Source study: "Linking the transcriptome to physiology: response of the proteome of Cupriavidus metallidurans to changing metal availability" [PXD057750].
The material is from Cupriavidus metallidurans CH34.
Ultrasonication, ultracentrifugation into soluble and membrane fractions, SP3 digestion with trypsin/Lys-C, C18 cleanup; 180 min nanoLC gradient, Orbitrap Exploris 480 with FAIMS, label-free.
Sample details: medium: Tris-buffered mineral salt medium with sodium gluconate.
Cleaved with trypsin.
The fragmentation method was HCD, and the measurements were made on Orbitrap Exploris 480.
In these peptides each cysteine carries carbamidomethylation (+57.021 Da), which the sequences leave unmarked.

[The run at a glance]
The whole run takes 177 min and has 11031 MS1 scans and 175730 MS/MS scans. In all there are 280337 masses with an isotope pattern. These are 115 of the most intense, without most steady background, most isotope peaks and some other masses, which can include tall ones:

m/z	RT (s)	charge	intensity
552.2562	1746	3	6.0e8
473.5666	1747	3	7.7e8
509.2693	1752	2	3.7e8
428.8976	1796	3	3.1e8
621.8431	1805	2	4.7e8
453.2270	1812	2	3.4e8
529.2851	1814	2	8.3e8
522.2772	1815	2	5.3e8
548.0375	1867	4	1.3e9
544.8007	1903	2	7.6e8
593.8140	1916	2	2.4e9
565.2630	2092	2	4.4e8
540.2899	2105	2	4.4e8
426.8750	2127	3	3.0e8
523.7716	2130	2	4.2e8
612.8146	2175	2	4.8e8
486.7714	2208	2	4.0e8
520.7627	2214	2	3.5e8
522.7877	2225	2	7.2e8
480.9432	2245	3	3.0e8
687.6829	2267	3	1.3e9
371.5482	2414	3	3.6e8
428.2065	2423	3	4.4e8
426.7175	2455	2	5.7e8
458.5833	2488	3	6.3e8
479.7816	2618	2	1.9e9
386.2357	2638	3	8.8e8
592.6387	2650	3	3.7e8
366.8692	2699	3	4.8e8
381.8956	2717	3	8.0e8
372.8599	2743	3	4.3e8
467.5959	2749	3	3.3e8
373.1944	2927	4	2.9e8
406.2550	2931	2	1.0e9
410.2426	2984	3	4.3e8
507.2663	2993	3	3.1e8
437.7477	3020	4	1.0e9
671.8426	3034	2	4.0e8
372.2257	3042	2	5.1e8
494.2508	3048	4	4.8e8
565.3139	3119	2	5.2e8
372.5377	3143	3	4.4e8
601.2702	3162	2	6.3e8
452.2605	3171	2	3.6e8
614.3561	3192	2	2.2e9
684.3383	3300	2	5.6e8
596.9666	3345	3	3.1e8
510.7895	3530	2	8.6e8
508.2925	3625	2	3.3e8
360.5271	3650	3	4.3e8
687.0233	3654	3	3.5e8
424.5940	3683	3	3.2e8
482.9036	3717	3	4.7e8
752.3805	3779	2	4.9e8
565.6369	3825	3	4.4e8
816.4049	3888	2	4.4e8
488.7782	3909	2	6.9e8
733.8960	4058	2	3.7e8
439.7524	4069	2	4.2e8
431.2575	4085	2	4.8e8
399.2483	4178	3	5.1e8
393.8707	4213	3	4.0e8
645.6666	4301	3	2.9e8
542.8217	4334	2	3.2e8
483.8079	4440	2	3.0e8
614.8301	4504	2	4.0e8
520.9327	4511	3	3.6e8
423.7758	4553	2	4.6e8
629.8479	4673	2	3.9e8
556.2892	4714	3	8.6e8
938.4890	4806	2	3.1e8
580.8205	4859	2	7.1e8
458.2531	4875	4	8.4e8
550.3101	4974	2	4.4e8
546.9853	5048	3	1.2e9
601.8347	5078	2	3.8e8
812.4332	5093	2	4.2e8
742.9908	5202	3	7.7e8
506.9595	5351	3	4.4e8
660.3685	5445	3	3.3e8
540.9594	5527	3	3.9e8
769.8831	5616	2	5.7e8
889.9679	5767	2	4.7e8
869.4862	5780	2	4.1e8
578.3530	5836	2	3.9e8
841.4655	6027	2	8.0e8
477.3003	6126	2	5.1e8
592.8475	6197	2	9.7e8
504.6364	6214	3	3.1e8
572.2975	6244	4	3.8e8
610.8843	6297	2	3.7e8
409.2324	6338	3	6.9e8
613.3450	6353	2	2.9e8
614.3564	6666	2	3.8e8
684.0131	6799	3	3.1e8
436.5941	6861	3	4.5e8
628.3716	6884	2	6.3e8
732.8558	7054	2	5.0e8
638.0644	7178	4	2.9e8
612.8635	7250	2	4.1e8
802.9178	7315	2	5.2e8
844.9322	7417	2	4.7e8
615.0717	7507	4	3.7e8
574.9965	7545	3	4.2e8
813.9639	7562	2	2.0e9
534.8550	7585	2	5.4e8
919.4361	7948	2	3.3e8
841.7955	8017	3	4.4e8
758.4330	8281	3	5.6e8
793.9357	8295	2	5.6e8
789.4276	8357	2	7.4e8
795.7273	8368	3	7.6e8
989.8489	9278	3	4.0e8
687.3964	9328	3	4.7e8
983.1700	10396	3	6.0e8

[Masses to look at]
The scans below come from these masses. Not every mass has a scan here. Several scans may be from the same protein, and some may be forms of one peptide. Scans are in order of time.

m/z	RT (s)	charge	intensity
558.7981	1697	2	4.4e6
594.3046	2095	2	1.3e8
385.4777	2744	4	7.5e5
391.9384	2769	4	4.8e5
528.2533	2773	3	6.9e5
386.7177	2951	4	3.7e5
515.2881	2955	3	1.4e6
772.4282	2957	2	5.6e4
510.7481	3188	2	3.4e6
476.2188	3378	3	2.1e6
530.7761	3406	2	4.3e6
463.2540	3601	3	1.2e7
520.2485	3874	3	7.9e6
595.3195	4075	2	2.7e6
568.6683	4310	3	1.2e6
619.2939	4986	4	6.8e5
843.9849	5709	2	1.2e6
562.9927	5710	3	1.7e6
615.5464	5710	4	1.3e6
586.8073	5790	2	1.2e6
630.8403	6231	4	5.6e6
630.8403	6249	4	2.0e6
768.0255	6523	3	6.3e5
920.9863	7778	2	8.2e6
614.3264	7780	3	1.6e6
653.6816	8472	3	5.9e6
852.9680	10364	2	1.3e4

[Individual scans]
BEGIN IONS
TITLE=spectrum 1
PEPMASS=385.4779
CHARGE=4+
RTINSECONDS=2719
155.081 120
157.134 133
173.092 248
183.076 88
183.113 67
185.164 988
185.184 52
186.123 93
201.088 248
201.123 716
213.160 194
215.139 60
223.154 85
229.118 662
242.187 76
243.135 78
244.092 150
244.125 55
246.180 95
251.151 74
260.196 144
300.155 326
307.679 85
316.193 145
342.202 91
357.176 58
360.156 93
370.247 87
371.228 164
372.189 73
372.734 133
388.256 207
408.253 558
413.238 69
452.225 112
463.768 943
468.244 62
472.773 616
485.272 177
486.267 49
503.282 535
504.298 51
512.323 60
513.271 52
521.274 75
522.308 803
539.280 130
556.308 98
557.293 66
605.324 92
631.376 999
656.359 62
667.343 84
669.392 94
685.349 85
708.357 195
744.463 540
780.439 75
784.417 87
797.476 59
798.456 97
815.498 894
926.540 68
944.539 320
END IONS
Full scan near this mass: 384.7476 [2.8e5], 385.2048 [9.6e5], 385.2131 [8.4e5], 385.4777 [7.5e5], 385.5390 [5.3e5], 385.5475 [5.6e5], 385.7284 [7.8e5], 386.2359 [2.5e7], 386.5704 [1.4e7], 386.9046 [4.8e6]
Peak labels: no assignments
Candidates: no confident match
Seems to contain ions of: IVEAIKDQLK (3+, m/z 386.24): b(2) 213.160, y(2) 260.196, b(3) 342.202, y(3) 388.256, b(4) 413.238, y(4) 503.282, y(5) 631.376, y(6) 744.463, y(7) 815.498, y(8) 944.539

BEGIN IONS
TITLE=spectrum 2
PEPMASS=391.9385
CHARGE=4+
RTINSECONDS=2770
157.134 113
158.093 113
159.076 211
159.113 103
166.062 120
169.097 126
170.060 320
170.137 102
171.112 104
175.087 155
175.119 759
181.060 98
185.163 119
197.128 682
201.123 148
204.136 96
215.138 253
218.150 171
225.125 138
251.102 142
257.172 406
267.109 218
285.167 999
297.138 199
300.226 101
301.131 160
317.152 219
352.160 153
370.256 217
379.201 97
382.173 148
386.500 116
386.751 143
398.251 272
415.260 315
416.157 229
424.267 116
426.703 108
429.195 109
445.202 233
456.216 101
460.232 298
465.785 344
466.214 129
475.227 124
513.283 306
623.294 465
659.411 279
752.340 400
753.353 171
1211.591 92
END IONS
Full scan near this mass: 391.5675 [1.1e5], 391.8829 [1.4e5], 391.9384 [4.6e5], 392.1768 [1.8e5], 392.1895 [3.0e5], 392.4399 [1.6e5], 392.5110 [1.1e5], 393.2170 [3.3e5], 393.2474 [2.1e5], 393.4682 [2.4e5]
Peak labels:
158.093: y(1)-NH3
175.119: y(1)
257.172: a(3)
285.167: b(3)
297.138: y(7)+++
370.256: a(4)
398.251: b(4)
416.157: int. DYH
445.202: y(7)++
460.232: y(4)
513.283: b(5)
623.294: y(5)
752.340: y(6)
Candidates:
* RAGLDYHEYAT(-18.01)MR [probable, 85%]
* another sequence or form [unlikely, 15%]
Protein: tRNA (cytidine(34)-2'-O)-methyltransferase (yibK, Q1LRT3)

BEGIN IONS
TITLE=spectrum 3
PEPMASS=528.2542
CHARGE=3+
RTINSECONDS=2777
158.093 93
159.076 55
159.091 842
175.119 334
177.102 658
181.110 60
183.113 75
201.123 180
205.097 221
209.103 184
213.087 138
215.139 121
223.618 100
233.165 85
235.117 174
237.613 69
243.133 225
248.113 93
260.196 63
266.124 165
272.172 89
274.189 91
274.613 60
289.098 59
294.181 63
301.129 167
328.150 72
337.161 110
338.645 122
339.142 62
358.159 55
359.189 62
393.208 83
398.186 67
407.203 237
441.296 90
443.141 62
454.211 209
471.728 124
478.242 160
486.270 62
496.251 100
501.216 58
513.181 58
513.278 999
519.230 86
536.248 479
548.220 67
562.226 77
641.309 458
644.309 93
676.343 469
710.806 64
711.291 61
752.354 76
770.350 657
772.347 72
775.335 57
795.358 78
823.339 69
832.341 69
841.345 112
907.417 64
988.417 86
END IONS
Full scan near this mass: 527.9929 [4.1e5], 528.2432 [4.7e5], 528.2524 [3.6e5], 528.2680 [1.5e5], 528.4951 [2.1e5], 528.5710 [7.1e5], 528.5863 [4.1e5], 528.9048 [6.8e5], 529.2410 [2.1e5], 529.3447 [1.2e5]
Against scan 2, this peptide measures about 18.02 Da heavier. Shared peaks include scan 2's b(5) and y(1). Moved by the same mass, divided by the ion's charge: scan 2's y(4) to 478.242, y(5) to 641.309, y(6) to 770.350, y(7)++ to 454.211.
Peak labels:
158.093: y(1)-NH3
175.119: y(1)
407.203: y(3)
454.211: y(7)++
471.728: b(8)++
478.242: y(4)
496.251: b(5)-NH3
513.278: b(5)
641.309: y(5)
676.343: b(6)
752.354: y(6)-H2O
770.350: y(6)
907.417: y(7)
Candidates:
* RAGLDYHEYATMR [confident, 99%]
Protein: tRNA (cytidine(34)-2'-O)-methyltransferase (yibK, Q1LRT3)

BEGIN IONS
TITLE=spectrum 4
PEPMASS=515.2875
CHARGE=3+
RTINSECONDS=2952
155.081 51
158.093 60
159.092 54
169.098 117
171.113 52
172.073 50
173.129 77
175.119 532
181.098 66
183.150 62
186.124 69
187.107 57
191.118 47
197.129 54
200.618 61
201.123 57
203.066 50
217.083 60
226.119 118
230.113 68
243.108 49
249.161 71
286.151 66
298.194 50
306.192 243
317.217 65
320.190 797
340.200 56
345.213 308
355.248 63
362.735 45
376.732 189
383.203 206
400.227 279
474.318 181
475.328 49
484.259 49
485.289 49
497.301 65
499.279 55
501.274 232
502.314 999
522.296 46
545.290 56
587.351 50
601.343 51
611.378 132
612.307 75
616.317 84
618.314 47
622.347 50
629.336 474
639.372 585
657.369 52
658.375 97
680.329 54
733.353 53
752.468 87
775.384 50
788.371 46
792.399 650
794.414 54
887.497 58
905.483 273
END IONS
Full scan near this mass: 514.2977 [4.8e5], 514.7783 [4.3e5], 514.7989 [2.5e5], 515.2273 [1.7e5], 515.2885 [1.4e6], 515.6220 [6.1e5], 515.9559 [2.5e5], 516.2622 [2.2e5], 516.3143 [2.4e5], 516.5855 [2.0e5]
Peak labels:
158.093: y(1)-NH3
175.119: y(1)
200.618: y(3)++
226.119: int. PQ
230.113: int. QT
286.151: y(2)-NH3
320.190: b(5)++
355.248: b(3)
376.732: b(6)++
383.203: y(3)-NH3
400.227: y(3)
474.318: a(4)
485.289: b(4)-NH3
501.274: y(4)
502.314: b(4)
522.296: b(8)++
611.378: a(5)
612.307: y(5)-NH3
622.347: b(5)-NH3
629.336: y(5)
639.372: b(5)
792.399: y(6)
905.483: y(7)
Candidates:
* RVVFHLYQTPQR [confident, 99%]
Protein: DUF1835 domain-containing protein (Rmet_3374, Q1LHY0)

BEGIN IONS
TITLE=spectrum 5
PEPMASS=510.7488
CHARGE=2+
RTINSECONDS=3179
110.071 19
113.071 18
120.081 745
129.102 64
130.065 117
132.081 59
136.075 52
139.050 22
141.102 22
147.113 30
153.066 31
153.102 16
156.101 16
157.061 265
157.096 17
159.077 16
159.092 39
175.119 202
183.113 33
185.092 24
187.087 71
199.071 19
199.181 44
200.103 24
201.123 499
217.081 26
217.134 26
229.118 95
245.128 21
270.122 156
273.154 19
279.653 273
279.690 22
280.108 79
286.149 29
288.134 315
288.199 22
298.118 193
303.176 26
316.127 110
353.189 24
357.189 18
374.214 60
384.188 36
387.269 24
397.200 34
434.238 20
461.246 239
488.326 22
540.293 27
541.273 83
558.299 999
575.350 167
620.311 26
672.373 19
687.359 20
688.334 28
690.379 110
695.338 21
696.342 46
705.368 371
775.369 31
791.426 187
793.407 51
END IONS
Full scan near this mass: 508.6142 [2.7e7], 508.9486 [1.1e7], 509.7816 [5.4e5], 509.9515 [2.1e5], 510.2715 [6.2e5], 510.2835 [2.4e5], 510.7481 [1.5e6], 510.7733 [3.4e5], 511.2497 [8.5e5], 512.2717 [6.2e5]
Peak labels:
120.081: immonium F
157.096: int. PS-CO
159.077: int. SA
159.092: immonium W
175.119: y(1)
185.092: int. PS
200.103: int. AQ
217.134: int. FP-CO
245.128: int. FP
279.653: y(5)++
286.149: y(2)-NH3
288.134: a(2)
298.118: b(2)-H2O
303.176: y(2)
316.127: b(2)
353.189: y(6)++
357.189: y(3)-NH3
374.214: y(3)
384.188: int. PSAQ
461.246: y(4)
540.293: y(5)-H2O
541.273: y(5)-NH3
558.299: y(5)
687.359: y(6)-H2O
688.334: y(6)-NH3
705.368: y(6)
Candidates:
* EWFPSAQR [confident, 99%]
Protein: tRNA (cytidine(34)-2'-O)-methyltransferase (yibK, Q1LRT3)

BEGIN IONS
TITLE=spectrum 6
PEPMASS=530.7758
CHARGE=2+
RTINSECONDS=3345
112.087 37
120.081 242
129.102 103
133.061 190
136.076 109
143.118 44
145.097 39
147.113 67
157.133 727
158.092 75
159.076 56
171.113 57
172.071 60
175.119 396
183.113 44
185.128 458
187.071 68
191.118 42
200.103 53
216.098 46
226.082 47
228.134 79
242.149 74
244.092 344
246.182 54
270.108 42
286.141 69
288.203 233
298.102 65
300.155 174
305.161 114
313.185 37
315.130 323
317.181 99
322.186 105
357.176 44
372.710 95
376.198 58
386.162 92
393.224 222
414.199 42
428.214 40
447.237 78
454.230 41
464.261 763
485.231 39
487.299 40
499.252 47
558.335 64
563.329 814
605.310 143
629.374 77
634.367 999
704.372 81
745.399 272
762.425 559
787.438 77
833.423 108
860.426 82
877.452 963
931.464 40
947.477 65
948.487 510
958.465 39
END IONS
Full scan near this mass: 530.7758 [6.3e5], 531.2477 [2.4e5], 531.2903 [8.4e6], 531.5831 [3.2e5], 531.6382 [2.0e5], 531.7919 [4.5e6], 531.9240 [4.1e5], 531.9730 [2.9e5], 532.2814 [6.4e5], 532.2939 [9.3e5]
Peak labels:
112.087: immonium R-NH3
158.092: y(1)-NH3
175.119: y(1)
228.134: b(2)
288.203: y(2)
357.176: b(3)
605.310: y(5)
704.372: y(6)
833.423: y(7)
947.477: y(8)
Candidates:
* INEVAMDLR [probable, 90%]
Protein: DUF1835 domain-containing protein (Rmet_3374, Q1LHY0)
Apparently also in the isolation window: LADQAVAAFR (2+, m/z 531.29): b(2) 185.128, b(3) 300.155, y(2) 322.186, y(3) 393.224, b(4) 428.214, y(4) 464.261, b(5) 499.252, y(5) 563.329, y(6) 634.367, y(7) 762.425, y(8) 877.452, y(9) 948.487

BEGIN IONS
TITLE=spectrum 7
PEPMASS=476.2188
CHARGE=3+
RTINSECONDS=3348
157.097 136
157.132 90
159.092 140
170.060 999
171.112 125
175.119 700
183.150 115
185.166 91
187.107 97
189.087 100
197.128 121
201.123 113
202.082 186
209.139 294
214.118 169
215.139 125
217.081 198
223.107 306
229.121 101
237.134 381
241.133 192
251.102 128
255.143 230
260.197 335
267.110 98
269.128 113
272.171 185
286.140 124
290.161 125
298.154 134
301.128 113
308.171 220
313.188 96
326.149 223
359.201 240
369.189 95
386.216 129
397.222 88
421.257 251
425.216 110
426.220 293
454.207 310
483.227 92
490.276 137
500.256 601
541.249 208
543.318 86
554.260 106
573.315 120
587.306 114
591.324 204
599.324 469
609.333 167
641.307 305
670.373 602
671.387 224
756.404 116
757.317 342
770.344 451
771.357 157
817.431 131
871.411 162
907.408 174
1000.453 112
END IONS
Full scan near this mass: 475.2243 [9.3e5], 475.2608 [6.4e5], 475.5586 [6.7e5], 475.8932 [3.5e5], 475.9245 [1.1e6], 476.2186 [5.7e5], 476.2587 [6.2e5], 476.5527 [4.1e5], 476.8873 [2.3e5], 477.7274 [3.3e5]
Compared with scan 3, the neutral mass is about 156.11 Da lighter. Shared peaks include scan 3's y(1), y(5), y(6), y(7) and y(7)++.
Peak labels:
175.119: y(1)
454.207: y(7)++
641.307: y(5)
770.344: y(6)
907.408: y(7)
Candidates:
* AGLDYHEYATMR [probable, 90%]
Protein: tRNA (cytidine(34)-2'-O)-methyltransferase (yibK, Q1LRT3)
Apparently also in the isolation window: HVALSTFAVNNPR (3+, m/z 475.92): b(2) 237.134, y(2) 272.171, b(3) 308.171, y(3) 386.216, b(4) 421.257, y(4) 500.256, y(5) 599.324, b(6) 609.333, b(7) 756.404, y(7) 817.431

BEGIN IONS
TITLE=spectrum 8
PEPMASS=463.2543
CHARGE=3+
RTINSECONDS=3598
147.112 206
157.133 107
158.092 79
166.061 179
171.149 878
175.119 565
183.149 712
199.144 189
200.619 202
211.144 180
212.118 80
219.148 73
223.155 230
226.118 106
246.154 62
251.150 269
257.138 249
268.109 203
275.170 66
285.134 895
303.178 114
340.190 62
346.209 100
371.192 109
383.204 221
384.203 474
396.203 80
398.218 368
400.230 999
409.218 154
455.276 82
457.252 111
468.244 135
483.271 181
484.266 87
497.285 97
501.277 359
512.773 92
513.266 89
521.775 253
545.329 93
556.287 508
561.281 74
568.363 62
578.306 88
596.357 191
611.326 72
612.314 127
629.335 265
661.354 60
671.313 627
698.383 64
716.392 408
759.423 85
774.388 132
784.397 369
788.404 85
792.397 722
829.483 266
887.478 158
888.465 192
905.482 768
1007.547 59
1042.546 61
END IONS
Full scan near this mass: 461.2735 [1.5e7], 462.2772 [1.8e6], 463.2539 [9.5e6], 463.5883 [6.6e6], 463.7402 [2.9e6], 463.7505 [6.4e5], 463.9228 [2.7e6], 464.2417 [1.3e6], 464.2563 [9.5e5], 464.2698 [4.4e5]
Against scan 4, the neutral mass is about 156.10 Da lighter. The peaks in common include scan 4's y(1), y(3), y(3)++, y(4), y(5), y(6) and y(7). Moved by the same mass: that scan's b(3) to 199.144 (b(2) here), b(4) to 346.209 (b(3) here), b(5) to 483.271 (b(4) here).
Peak labels:
158.092: y(1)-NH3
171.149: a(2)
175.119: y(1)
199.144: b(2)
200.619: y(3)++
223.155: int. HL-CO
226.118: int. PQ
251.150: int. HL
257.138: int. FH-CO
285.134: int. FH
303.178: y(2)
346.209: b(3)
383.204: y(3)-NH3
384.203: int. VFH
398.218: int. FHL
400.230: y(3)
455.276: a(4)
457.252: prec-H2O+++
483.271: b(4)
497.285: int. VFHL
501.277: y(4)
512.773: y(8)-H2O++
513.266: y(8)-NH3++
521.775: y(8)++
561.281: int. FHLY
568.363: a(5)
596.357: b(5)
611.326: y(5)-H2O
612.314: y(5)-NH3
629.335: y(5)
759.423: b(6)
774.388: y(6)-H2O
792.397: y(6)
887.478: b(7)
888.465: y(7)-NH3
905.482: y(7)
1042.546: y(8)
Candidates:
* VVFHLYQTPQR [confident, 99%]
Protein: DUF1835 domain-containing protein (Rmet_3374, Q1LHY0)
Apparently also in the isolation window: AALDFYAR (2+, m/z 463.74): y(2) 246.154, b(4) 371.192, y(3) 409.218, y(4) 556.287, y(5) 671.313, y(6) 784.397

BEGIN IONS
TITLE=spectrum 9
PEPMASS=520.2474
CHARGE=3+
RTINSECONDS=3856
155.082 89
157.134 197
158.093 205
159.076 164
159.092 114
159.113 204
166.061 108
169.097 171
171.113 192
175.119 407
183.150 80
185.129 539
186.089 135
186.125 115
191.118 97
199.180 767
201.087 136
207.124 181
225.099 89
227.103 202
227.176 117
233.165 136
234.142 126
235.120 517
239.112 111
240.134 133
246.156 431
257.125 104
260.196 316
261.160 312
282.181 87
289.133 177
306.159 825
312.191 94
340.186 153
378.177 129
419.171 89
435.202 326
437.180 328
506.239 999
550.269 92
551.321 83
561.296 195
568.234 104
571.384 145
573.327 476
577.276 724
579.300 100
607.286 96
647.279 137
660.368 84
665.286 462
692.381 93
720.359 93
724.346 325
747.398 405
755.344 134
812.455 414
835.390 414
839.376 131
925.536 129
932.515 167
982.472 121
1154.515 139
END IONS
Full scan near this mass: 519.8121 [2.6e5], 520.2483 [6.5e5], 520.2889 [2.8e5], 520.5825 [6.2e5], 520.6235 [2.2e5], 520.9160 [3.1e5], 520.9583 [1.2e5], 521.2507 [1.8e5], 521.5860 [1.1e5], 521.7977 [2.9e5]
Peak labels:
158.093: y(1)-NH3
171.113: b(2)
175.119: y(1)
289.133: y(2)-NH3
306.159: y(2)
435.202: y(3)
437.180: int. PHSD
506.239: y(4)
577.276: y(5)
607.286: b(6)
665.286: int. PHSDID
720.359: b(7)
724.346: y(6)
835.390: b(8)
839.376: y(7)
982.472: b(9)
1154.515: y(10)
Candidates:
* VAPHSDIDFAAEMR [confident, 99%]
Protein: DUF1835 domain-containing protein (Rmet_3374, Q1LHY0)

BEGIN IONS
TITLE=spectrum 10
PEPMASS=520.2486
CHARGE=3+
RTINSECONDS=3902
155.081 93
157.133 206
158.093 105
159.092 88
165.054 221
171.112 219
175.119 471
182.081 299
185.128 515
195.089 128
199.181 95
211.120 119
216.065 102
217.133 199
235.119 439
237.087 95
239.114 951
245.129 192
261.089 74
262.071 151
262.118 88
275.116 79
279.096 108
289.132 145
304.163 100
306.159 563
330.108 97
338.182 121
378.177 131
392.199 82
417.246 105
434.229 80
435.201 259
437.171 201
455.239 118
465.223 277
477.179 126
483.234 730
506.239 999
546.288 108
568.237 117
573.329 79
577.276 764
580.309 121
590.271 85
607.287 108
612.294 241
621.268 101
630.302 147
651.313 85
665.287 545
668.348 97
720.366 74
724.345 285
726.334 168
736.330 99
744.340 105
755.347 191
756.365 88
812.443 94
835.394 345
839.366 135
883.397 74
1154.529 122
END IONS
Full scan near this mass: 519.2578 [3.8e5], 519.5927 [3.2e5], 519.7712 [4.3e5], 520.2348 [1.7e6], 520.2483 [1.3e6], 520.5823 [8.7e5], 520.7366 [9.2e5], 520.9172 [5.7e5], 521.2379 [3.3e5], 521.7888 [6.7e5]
Same precursor as scan 9. The peaks in common include scan 9's b(8), y(1), y(2), y(3), y(4), y(5), y(6) and y(7).
Peak labels:
158.093: y(1)-NH3
171.112: b(2)
175.119: y(1)
289.132: y(2)-NH3
306.159: y(2)
435.201: y(3)
506.239: y(4)
577.276: y(5)
607.287: b(6)
665.287: int. PHSDID
720.366: b(7)
724.345: y(6)
835.394: b(8)
839.366: y(7)
Candidates:
* VAPHSDIDFAAEMR [confident, 99%]
Protein: DUF1835 domain-containing protein (Rmet_3374, Q1LHY0)

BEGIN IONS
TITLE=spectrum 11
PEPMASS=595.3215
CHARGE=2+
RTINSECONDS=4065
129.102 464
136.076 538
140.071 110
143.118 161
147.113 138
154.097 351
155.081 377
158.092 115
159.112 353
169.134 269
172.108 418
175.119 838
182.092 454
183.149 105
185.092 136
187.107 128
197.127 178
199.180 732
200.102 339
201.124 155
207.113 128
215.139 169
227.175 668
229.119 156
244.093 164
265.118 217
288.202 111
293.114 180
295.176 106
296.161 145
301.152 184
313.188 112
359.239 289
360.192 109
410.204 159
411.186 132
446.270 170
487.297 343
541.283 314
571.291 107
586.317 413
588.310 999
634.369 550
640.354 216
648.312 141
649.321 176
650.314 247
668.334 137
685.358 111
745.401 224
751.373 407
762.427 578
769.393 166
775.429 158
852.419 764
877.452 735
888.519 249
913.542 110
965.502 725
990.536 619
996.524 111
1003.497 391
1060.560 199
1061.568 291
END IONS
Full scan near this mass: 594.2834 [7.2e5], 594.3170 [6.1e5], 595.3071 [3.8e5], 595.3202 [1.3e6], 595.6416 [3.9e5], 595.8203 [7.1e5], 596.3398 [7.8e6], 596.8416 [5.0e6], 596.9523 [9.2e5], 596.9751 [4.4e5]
Peak labels:
158.092: y(1)-NH3
172.108: a(2)
175.119: y(1)
182.092: b(2)-H2O
200.102: b(2)
288.202: y(2)
295.176: b(3)-H2O
296.161: b(3)-NH3
313.188: b(3)
359.239: y(3)
410.204: b(4)-H2O
411.186: b(4)-NH3
487.297: y(4)
586.317: prec-H2O++
634.369: y(5)
745.401: y(6)-NH3
762.427: y(6)
877.452: y(7)
990.536: y(8)
1061.568: y(9)
Candidates:
* QALDQFQALR [confident, 99%]
Protein: DUF1835 domain-containing protein (Rmet_3374, Q1LHY0)

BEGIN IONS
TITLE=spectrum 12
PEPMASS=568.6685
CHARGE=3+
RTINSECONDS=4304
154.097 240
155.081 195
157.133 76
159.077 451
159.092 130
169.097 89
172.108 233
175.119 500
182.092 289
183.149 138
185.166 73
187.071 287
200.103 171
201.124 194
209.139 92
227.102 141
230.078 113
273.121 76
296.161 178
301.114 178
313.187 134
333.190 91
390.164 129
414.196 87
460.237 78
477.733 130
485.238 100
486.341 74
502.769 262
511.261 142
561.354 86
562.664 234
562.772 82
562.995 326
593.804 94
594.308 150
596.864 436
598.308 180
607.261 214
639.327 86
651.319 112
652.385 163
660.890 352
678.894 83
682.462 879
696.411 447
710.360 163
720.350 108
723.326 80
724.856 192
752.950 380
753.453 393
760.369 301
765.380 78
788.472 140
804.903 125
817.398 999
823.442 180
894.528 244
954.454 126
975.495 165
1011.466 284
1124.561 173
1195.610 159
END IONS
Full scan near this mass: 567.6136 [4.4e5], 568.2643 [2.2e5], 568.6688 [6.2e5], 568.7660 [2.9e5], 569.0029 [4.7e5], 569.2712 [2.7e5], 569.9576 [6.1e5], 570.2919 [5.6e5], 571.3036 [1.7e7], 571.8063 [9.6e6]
Peak labels:
172.108: a(2)
175.119: y(1)
182.092: b(2)-H2O
200.103: b(2)
296.161: b(3)-NH3
313.187: b(3)
486.341: y(4)
502.769: b(10)-H2O++
562.664: prec-H2O+++
562.995: prec-NH3+++
596.864: y(11)++
660.890: y(12)++
682.462: y(6)
696.411: y(13)++
752.950: y(14)++
753.453: y(14)++ 13C
788.472: y(15)++
Candidates:
* QALAQAARPDPVVVLR [confident, 99%]
Protein: DUF1835 domain-containing protein (Rmet_3374, Q1LHY0)

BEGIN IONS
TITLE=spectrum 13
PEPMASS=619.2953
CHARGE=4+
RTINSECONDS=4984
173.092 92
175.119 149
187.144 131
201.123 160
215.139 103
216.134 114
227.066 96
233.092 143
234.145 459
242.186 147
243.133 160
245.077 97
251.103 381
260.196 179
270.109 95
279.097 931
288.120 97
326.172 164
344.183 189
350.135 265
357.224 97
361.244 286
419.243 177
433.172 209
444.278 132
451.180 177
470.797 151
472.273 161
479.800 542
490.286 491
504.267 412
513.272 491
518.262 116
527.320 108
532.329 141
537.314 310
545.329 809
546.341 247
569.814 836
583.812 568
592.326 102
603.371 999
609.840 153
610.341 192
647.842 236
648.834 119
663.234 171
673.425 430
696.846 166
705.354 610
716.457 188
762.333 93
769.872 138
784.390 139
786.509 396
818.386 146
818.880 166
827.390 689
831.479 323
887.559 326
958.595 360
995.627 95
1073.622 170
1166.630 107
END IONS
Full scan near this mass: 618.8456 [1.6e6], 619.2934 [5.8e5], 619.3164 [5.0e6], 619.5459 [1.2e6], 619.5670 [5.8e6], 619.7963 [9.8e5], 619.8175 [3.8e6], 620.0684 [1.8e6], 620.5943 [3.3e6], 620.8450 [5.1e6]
Peak labels:
175.119: y(1)
419.243: y(3)
532.329: y(4)
663.234: b(5)
762.333: b(13)-H2O++
Candidates:
* RDDM(+15.99)EVAIWHGQSASDQLMLR [possible, 60%]
* another sequence or form [possible, 40%]
Protein: DUF1835 domain-containing protein (Rmet_3374, Q1LHY0), if the peptide is right

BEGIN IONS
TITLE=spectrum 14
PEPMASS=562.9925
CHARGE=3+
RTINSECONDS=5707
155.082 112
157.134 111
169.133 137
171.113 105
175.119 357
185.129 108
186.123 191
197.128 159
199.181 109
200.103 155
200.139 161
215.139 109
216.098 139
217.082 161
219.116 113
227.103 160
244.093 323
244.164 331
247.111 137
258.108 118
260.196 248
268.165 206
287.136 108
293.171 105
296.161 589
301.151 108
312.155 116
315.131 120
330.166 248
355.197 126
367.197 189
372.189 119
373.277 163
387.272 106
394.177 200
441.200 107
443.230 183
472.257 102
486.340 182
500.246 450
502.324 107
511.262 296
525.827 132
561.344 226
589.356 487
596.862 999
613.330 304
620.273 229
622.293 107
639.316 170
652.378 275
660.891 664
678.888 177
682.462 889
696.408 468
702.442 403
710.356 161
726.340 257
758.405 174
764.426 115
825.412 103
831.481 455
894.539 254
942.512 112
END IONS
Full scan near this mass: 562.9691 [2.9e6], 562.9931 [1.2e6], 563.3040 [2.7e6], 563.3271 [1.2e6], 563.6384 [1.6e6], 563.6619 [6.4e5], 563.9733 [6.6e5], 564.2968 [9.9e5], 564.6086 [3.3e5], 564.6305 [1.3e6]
Against scan 12, the neutral mass is about 17.03 Da lighter. The peaks in common include that scan's y(1), y(4), y(6), y(11)++, y(12)++ and y(13)++. Moved by the same mass: scan 12's b(3) to 296.161.
Peak labels:
155.082: a(2)
175.119: y(1)
268.165: a(3)
296.161: b(3)
312.155: int. DPV
367.197: b(4)
387.272: y(3)
486.340: y(4)
525.827: y(9)++
561.344: y(10)++
596.862: y(11)++
652.378: y(12)-NH3++
660.891: y(12)++
682.462: y(6)
696.408: y(13)++
894.539: y(8)
Candidates:
* (-17.03)-QALAQAARPDPVVVLR [confident, 99%]
Protein: DUF1835 domain-containing protein (Rmet_3374, Q1LHY0)

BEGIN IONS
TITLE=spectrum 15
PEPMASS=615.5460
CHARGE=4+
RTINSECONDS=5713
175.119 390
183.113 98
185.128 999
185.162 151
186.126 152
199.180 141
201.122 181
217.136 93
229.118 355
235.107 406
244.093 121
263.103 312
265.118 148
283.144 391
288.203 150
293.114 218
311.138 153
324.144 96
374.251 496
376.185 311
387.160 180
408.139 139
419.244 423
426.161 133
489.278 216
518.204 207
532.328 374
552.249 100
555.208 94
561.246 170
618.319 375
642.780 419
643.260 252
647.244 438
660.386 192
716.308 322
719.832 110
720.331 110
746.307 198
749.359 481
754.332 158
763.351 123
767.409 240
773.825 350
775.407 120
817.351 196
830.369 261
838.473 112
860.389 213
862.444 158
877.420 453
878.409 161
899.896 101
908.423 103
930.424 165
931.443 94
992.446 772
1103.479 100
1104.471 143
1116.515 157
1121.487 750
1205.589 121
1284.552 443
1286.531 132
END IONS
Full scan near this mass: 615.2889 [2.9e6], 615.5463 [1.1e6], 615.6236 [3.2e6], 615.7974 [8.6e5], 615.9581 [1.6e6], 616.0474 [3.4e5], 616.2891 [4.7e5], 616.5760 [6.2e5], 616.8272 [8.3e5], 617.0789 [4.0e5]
Peak labels:
175.119: y(1)
288.203: y(2)
387.160: b(3)
419.244: y(3)
518.204: b(4)
532.328: y(4)
647.244: b(5)
660.386: y(5)
719.832: b(12)++
720.331: b(12)++ 13C
746.307: b(6)
754.332: b(13)-H2O++
763.351: b(13)++
775.407: y(6)
817.351: b(7)
862.444: y(7)
899.896: b(16)++
930.424: b(8)
1116.515: b(9)
1205.589: y(11)
Candidates:
* RDDMEVAIWHGQSASDQLMLR with an M+1 precursor [confident, 99%]
Protein: DUF1835 domain-containing protein (Rmet_3374, Q1LHY0)

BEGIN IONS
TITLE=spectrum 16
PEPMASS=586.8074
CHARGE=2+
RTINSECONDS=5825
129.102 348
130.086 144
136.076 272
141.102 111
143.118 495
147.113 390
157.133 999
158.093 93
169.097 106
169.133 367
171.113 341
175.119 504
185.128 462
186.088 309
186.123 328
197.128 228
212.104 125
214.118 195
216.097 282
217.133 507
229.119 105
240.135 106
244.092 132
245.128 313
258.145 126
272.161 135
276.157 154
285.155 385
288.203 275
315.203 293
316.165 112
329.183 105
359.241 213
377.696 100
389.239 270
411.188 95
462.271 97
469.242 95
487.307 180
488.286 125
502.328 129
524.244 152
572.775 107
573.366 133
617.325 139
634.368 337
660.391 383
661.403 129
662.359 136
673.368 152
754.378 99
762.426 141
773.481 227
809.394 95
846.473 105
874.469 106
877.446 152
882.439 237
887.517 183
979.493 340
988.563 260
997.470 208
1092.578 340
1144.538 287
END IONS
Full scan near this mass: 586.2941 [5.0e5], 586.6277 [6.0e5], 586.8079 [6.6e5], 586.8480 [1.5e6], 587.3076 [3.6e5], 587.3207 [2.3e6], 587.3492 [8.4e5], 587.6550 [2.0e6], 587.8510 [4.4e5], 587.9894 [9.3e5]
Relative to scan 11, this peptide measures about 17.03 Da lighter. Recurring here: scan 11's y(1), y(2), y(3), y(5), y(6) and y(7).
Peak labels:
158.093: y(1)-NH3
175.119: y(1)
288.203: y(2)
359.241: y(3)
411.188: b(4)
634.368: y(5)
762.426: y(6)
877.446: y(7)
Candidates:
* (-17.03)-QALDQFQALR [probable, 90%]
Protein: DUF1835 domain-containing protein (Rmet_3374, Q1LHY0)
Apparently also in the isolation window: ALTNLSAILEK (2+, m/z 586.85): y(1) 147.113, b(2) 185.128, y(2) 276.157, y(3) 389.239, y(4) 502.328, y(6) 660.391, y(7) 773.481, y(8) 887.517, y(9) 988.563

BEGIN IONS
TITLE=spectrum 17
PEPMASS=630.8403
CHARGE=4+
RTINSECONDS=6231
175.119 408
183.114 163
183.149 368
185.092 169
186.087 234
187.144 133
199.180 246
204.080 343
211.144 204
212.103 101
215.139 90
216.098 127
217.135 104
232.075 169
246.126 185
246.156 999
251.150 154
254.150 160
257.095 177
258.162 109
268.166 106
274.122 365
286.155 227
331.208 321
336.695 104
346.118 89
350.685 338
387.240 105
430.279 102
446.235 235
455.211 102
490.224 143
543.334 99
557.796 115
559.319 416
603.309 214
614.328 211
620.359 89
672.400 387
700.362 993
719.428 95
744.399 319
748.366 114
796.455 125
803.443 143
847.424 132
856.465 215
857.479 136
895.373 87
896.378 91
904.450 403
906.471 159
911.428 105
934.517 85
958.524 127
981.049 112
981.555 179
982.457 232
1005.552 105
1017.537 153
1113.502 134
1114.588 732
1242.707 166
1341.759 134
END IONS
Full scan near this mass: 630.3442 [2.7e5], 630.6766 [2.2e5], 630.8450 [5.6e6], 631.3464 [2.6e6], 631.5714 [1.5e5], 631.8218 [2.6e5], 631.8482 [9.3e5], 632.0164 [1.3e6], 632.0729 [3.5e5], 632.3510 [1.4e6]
Peak labels:
175.119: y(1)
183.149: int. PL-CO
186.087: int. AN
204.080: int. CA-CO
211.144: int. PL
216.098: int. NT
232.075: int. CA
246.126: a(2)
246.156: y(2)
251.150: int. LH
268.166: int. PLG
274.122: b(2)
346.118: int. CAN
350.685: y(6)++
455.211: int. PLED
490.224: y(4)
557.796: y(10)++
603.309: y(5)
700.362: y(6)
796.455: y(14)++
847.424: y(7)
904.450: y(8)
981.049: y(18)++
981.555: y(18)++ 13C
1017.537: y(9)
1114.588: y(10)
1341.759: y(12)
Candidates:
* LCANTGAQLHLVKPLGFPLEDAR [confident, 99%]
Protein: tRNA (cytidine(34)-2'-O)-methyltransferase (yibK, Q1LRT3)

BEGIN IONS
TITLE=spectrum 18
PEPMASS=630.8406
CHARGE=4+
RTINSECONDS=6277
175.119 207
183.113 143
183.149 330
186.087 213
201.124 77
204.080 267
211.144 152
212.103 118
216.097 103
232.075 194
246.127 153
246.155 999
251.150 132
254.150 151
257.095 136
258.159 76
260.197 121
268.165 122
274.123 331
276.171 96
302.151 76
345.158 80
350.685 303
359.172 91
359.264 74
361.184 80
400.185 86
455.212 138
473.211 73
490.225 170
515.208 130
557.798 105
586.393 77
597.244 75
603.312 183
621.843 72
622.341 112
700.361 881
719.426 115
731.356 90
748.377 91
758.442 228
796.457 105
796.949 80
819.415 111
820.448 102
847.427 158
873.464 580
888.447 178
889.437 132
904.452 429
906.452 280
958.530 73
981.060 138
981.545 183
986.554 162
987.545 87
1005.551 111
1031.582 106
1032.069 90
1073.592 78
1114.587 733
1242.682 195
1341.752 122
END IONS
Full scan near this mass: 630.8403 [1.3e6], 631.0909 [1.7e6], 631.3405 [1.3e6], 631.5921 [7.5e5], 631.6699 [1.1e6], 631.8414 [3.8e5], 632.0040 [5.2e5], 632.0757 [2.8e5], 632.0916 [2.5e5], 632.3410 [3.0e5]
Same precursor as scan 17. The peaks in common include scan 17's y(6)++, y(7), y(8), y(10), y(10)++, y(12), y(14)++ and y(18)++.
Peak labels:
175.119: y(1)
183.149: int. PL-CO
186.087: int. AN
204.080: int. CA-CO
211.144: int. PL
216.097: int. NT
232.075: int. CA
246.127: a(2)
246.155: y(2)
251.150: int. LH
268.165: int. PLG
274.123: b(2)
302.151: int. GFP
345.158: b(3)
350.685: y(6)++
361.184: y(3)
455.212: int. PLED
490.225: y(4)
557.798: y(10)++
603.312: y(5)
621.843: y(11)++
700.361: y(6)
796.457: y(14)++
847.427: y(7)
904.452: y(8)
981.060: y(18)++
1031.582: y(19)++
1114.587: y(10)
1242.682: y(11)
1341.752: y(12)
Candidates:
* LCANTGAQLHLVKPLGFPLEDAR [confident, 99%]
Protein: tRNA (cytidine(34)-2'-O)-methyltransferase (yibK, Q1LRT3)

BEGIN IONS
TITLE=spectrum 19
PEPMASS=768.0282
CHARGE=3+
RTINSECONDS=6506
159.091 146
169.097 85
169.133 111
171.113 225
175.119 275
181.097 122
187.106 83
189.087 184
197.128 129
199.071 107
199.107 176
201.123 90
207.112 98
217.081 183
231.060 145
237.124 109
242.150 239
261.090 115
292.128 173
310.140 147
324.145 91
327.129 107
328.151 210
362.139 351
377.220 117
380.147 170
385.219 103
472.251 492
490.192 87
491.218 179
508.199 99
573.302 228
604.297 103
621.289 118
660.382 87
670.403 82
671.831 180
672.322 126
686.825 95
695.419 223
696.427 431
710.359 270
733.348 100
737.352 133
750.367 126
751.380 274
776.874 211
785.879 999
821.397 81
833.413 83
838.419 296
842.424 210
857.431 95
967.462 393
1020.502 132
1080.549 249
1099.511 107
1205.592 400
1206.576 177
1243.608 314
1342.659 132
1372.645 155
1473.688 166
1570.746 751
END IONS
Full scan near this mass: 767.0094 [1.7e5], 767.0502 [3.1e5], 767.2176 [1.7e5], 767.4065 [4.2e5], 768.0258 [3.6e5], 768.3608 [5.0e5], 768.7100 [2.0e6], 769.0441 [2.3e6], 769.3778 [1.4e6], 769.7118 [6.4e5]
Peak labels:
159.091: immonium W
175.119: y(1)
231.060: b(2)
660.382: y(5)
671.831: y(12)++
821.397: y(14)++
1020.502: y(9)
1205.592: y(11)
1342.659: y(12)
Candidates:
* DDMEVAIWHGQSASDQLMLR [probable, 90%]
Protein: DUF1835 domain-containing protein (Rmet_3374, Q1LHY0)
Apparently also in the isolation window: DTYAGLIPTEYLEQHTPAER (3+, m/z 768.71): b(2) 217.081, b(3) 380.147, y(4) 472.251, b(5) 508.199, b(6) 621.289, y(6) 710.359, y(7) 838.419, y(8) 967.462, y(10) 1243.608, y(11) 1372.645, y(12) 1473.688, y(13) 1570.746

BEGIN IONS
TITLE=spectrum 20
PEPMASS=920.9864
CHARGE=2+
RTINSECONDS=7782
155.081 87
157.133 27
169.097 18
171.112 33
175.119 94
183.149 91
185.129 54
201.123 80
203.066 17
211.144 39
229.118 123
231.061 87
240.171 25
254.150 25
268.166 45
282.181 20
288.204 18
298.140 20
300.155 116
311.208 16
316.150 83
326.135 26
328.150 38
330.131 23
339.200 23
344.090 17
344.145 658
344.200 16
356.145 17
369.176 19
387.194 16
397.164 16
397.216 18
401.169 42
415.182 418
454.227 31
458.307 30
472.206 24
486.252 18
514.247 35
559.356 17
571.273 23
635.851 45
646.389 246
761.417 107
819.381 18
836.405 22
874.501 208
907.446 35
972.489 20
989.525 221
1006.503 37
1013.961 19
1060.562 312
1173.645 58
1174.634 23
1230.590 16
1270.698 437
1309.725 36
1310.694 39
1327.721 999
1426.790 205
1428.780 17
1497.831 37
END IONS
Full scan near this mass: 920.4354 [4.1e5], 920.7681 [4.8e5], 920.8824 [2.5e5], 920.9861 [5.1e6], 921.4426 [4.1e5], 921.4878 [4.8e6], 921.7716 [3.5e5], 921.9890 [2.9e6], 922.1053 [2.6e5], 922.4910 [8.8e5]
Peak labels:
155.081: int. GP
157.133: int. LA-CO
171.112: int. AV
175.119: y(1)
183.149: int. PI-CO
185.129: int. LA
201.123: int. DL-CO
203.066: a(2)
211.144: int. PI
229.118: int. DL
231.061: b(2)
254.150: int. VGP
268.166: int. GPI
282.181: int. PIA
288.204: y(2)
300.155: int. DLA
316.150: a(3)
326.135: b(3)-H2O
339.200: int. GPIA
344.145: b(3)
415.182: b(4)
458.307: y(4)
486.252: a(5)
514.247: b(5)
559.356: y(5)
571.273: b(6)
635.851: y(12)++
646.389: y(6)
761.417: y(7)
874.501: y(8)
989.525: y(9)
1060.562: y(10)
1173.645: y(11)
1270.698: y(12)
1310.694: y(13)-NH3
1327.721: y(13)
1426.790: y(14)
1497.831: y(15)
Candidates:
* DDLAVGPIADIDSTGLIR [confident, 99%]
Protein: DUF1835 domain-containing protein (Rmet_3374, Q1LHY0)

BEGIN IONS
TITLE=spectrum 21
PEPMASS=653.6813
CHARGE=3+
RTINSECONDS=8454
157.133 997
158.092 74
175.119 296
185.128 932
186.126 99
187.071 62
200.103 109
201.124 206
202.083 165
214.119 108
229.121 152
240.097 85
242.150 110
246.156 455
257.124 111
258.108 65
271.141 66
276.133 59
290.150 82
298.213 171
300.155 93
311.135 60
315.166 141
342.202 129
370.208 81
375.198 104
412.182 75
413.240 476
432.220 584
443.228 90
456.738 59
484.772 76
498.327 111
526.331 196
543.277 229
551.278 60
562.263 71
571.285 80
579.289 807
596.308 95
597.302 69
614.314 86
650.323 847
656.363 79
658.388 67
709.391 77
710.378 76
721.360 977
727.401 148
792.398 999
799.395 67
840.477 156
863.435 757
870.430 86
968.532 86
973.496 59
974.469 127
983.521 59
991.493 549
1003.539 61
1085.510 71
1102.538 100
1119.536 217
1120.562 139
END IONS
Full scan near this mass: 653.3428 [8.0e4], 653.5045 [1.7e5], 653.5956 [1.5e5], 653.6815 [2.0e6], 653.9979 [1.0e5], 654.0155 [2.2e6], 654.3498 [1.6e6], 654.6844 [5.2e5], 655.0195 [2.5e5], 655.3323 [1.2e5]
Peak labels:
157.133: a(2)
158.092: y(1)-NH3
175.119: y(1)
185.128: b(2)
187.071: int. GE
200.103: int. QA
201.124: int. IS
202.083: int. SN
214.119: int. AAA
240.097: int. GEA-H2O
242.150: int. LQ
246.156: y(2)
257.124: int. QQ
258.108: int. GEA
271.141: int. QAA
276.133: int. AFG
290.150: y(5)++
298.213: b(3)
315.166: int. ISN
342.202: int. LID
370.208: int. LQQ
375.198: y(3)
413.240: b(4)
432.220: y(4)
551.278: y(11)-H2O++
562.263: y(5)-NH3
579.289: y(5)
650.323: y(6)
709.391: b(7)-H2O
710.378: b(7)-NH3
721.360: y(7)
727.401: b(7)
792.398: y(8)
840.477: b(8)
863.435: y(9)
968.532: b(9)
974.469: y(10)-NH3
991.493: y(10)
1102.538: y(11)-NH3
Candidates:
* ALIDISNLQQAAAAFGEAR [confident, 99%]
Protein: Ribonucleotide pyrophosphatase (mazG, Q1LSH7)

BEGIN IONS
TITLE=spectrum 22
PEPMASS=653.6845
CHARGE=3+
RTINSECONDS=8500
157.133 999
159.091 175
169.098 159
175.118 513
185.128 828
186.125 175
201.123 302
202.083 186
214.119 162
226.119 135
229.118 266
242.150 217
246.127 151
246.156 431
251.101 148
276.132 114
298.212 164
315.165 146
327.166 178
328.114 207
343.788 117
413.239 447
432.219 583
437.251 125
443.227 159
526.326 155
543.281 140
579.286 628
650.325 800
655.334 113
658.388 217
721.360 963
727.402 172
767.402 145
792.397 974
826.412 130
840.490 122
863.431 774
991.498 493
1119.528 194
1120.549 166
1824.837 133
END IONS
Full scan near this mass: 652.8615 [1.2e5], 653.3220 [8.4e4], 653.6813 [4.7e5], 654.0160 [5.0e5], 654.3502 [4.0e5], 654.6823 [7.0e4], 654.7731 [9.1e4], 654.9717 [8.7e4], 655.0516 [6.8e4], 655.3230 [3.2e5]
Same precursor as scan 21. Recurring here: scan 21's y(2), y(4), y(5), y(6), y(7), y(8), y(9) and y(10).
Peak labels:
157.133: a(2)
175.118: y(1)
185.128: b(2)
201.123: int. IS
202.083: int. SN
214.119: int. AAA
229.118: int. ID
242.150: int. LQ
246.156: y(2)
276.132: int. AFG
298.212: b(3)
315.165: int. ISN
413.239: b(4)
432.219: y(4)
443.227: int. SNLQ
526.326: b(5)
579.286: y(5)
650.325: y(6)
721.360: y(7)
727.402: b(7)
792.397: y(8)
840.490: b(8)
863.431: y(9)
991.498: y(10)
Candidates:
* ALIDISNLQQAAAAFGEAR [confident, 99%]
Protein: Ribonucleotide pyrophosphatase (mazG, Q1LSH7)

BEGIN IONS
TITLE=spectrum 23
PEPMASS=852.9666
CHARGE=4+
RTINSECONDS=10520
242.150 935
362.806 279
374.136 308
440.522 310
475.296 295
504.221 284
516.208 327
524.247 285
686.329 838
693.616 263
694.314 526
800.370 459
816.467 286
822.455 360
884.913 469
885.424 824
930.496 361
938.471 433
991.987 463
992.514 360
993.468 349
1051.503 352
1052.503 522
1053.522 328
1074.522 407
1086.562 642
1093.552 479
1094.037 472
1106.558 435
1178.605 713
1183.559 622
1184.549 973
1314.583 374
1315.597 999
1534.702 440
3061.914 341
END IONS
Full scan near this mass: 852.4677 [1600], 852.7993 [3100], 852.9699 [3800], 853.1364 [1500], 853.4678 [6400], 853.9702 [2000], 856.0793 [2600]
Peak labels:
694.314: b(6)
930.496: y(9)
993.468: b(9)
1086.562: y(11)
1106.558: b(10)
Candidates:
* AHVEQELADITIYLTQLVTALGVDLDAAVQAK [possible, 60%]
* another sequence or form [possible, 40%]
Protein: Ribonucleotide pyrophosphatase (mazG, Q1LSH7), if the peptide is right

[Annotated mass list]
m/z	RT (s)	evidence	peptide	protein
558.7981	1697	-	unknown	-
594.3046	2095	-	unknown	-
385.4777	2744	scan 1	unknown	-
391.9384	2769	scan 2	RAGLDYHEYAT(-18.01)MR	yibK
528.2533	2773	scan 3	RAGLDYHEYATMR	yibK
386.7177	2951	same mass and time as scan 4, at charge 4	RVVFHLYQTPQR	DUF1835 domain-containing protein (Q1LHY0)
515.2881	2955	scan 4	RVVFHLYQTPQR	DUF1835 domain-containing protein (Q1LHY0)
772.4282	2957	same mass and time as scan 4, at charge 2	RVVFHLYQTPQR	DUF1835 domain-containing protein (Q1LHY0)
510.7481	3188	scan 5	EWFPSAQR	yibK
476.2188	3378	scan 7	AGLDYHEYATMR	yibK
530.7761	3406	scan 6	INEVAMDLR	DUF1835 domain-containing protein (Q1LHY0)
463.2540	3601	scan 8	VVFHLYQTPQR	DUF1835 domain-containing protein (Q1LHY0)
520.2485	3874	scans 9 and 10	VAPHSDIDFAAEMR	DUF1835 domain-containing protein (Q1LHY0)
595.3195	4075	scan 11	QALDQFQALR	DUF1835 domain-containing protein (Q1LHY0)
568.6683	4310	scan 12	QALAQAARPDPVVVLR	DUF1835 domain-containing protein (Q1LHY0)
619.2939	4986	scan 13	RDDM(+15.99)EVAIWHGQSASDQLMLR (uncertain)	DUF1835 domain-containing protein (Q1LHY0), if the peptide is right
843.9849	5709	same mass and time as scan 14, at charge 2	(-17.03)-QALAQAARPDPVVVLR	DUF1835 domain-containing protein (Q1LHY0)
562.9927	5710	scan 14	(-17.03)-QALAQAARPDPVVVLR	DUF1835 domain-containing protein (Q1LHY0)
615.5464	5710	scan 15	RDDMEVAIWHGQSASDQLMLR with an M+1 precursor	DUF1835 domain-containing protein (Q1LHY0)
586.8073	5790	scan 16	(-17.03)-QALDQFQALR	DUF1835 domain-containing protein (Q1LHY0)
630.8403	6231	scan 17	LCANTGAQLHLVKPLGFPLEDAR	yibK
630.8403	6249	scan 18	LCANTGAQLHLVKPLGFPLEDAR	yibK
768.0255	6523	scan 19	DDMEVAIWHGQSASDQLMLR	DUF1835 domain-containing protein (Q1LHY0)
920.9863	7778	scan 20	DDLAVGPIADIDSTGLIR	DUF1835 domain-containing protein (Q1LHY0)
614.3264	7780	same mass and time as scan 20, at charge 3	DDLAVGPIADIDSTGLIR	DUF1835 domain-containing protein (Q1LHY0)
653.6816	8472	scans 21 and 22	ALIDISNLQQAAAAFGEAR	mazG
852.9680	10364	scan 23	AHVEQELADITIYLTQLVTALGVDLDAAVQAK (uncertain)	mazG, if the peptide is right

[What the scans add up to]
- Scans 2, 3, 5, 7, 17 and 18: 4 peptides of tRNA (cytidine(34)-2'-O)-methyltransferase (yibK, Q1LRT3). These scans cover residues 21-43, 46-58 and 114-121 of its 156 residues.
- Scans 4, 6, 8, 9, 10, 11, 12, 14, 15, 16, 19 and 20: 9 peptides of DUF1835 domain-containing protein (Rmet_3374, Q1LHY0). These scans cover residues 18-51 and 58-123 of its 265 residues. Scan 13 may belong here too.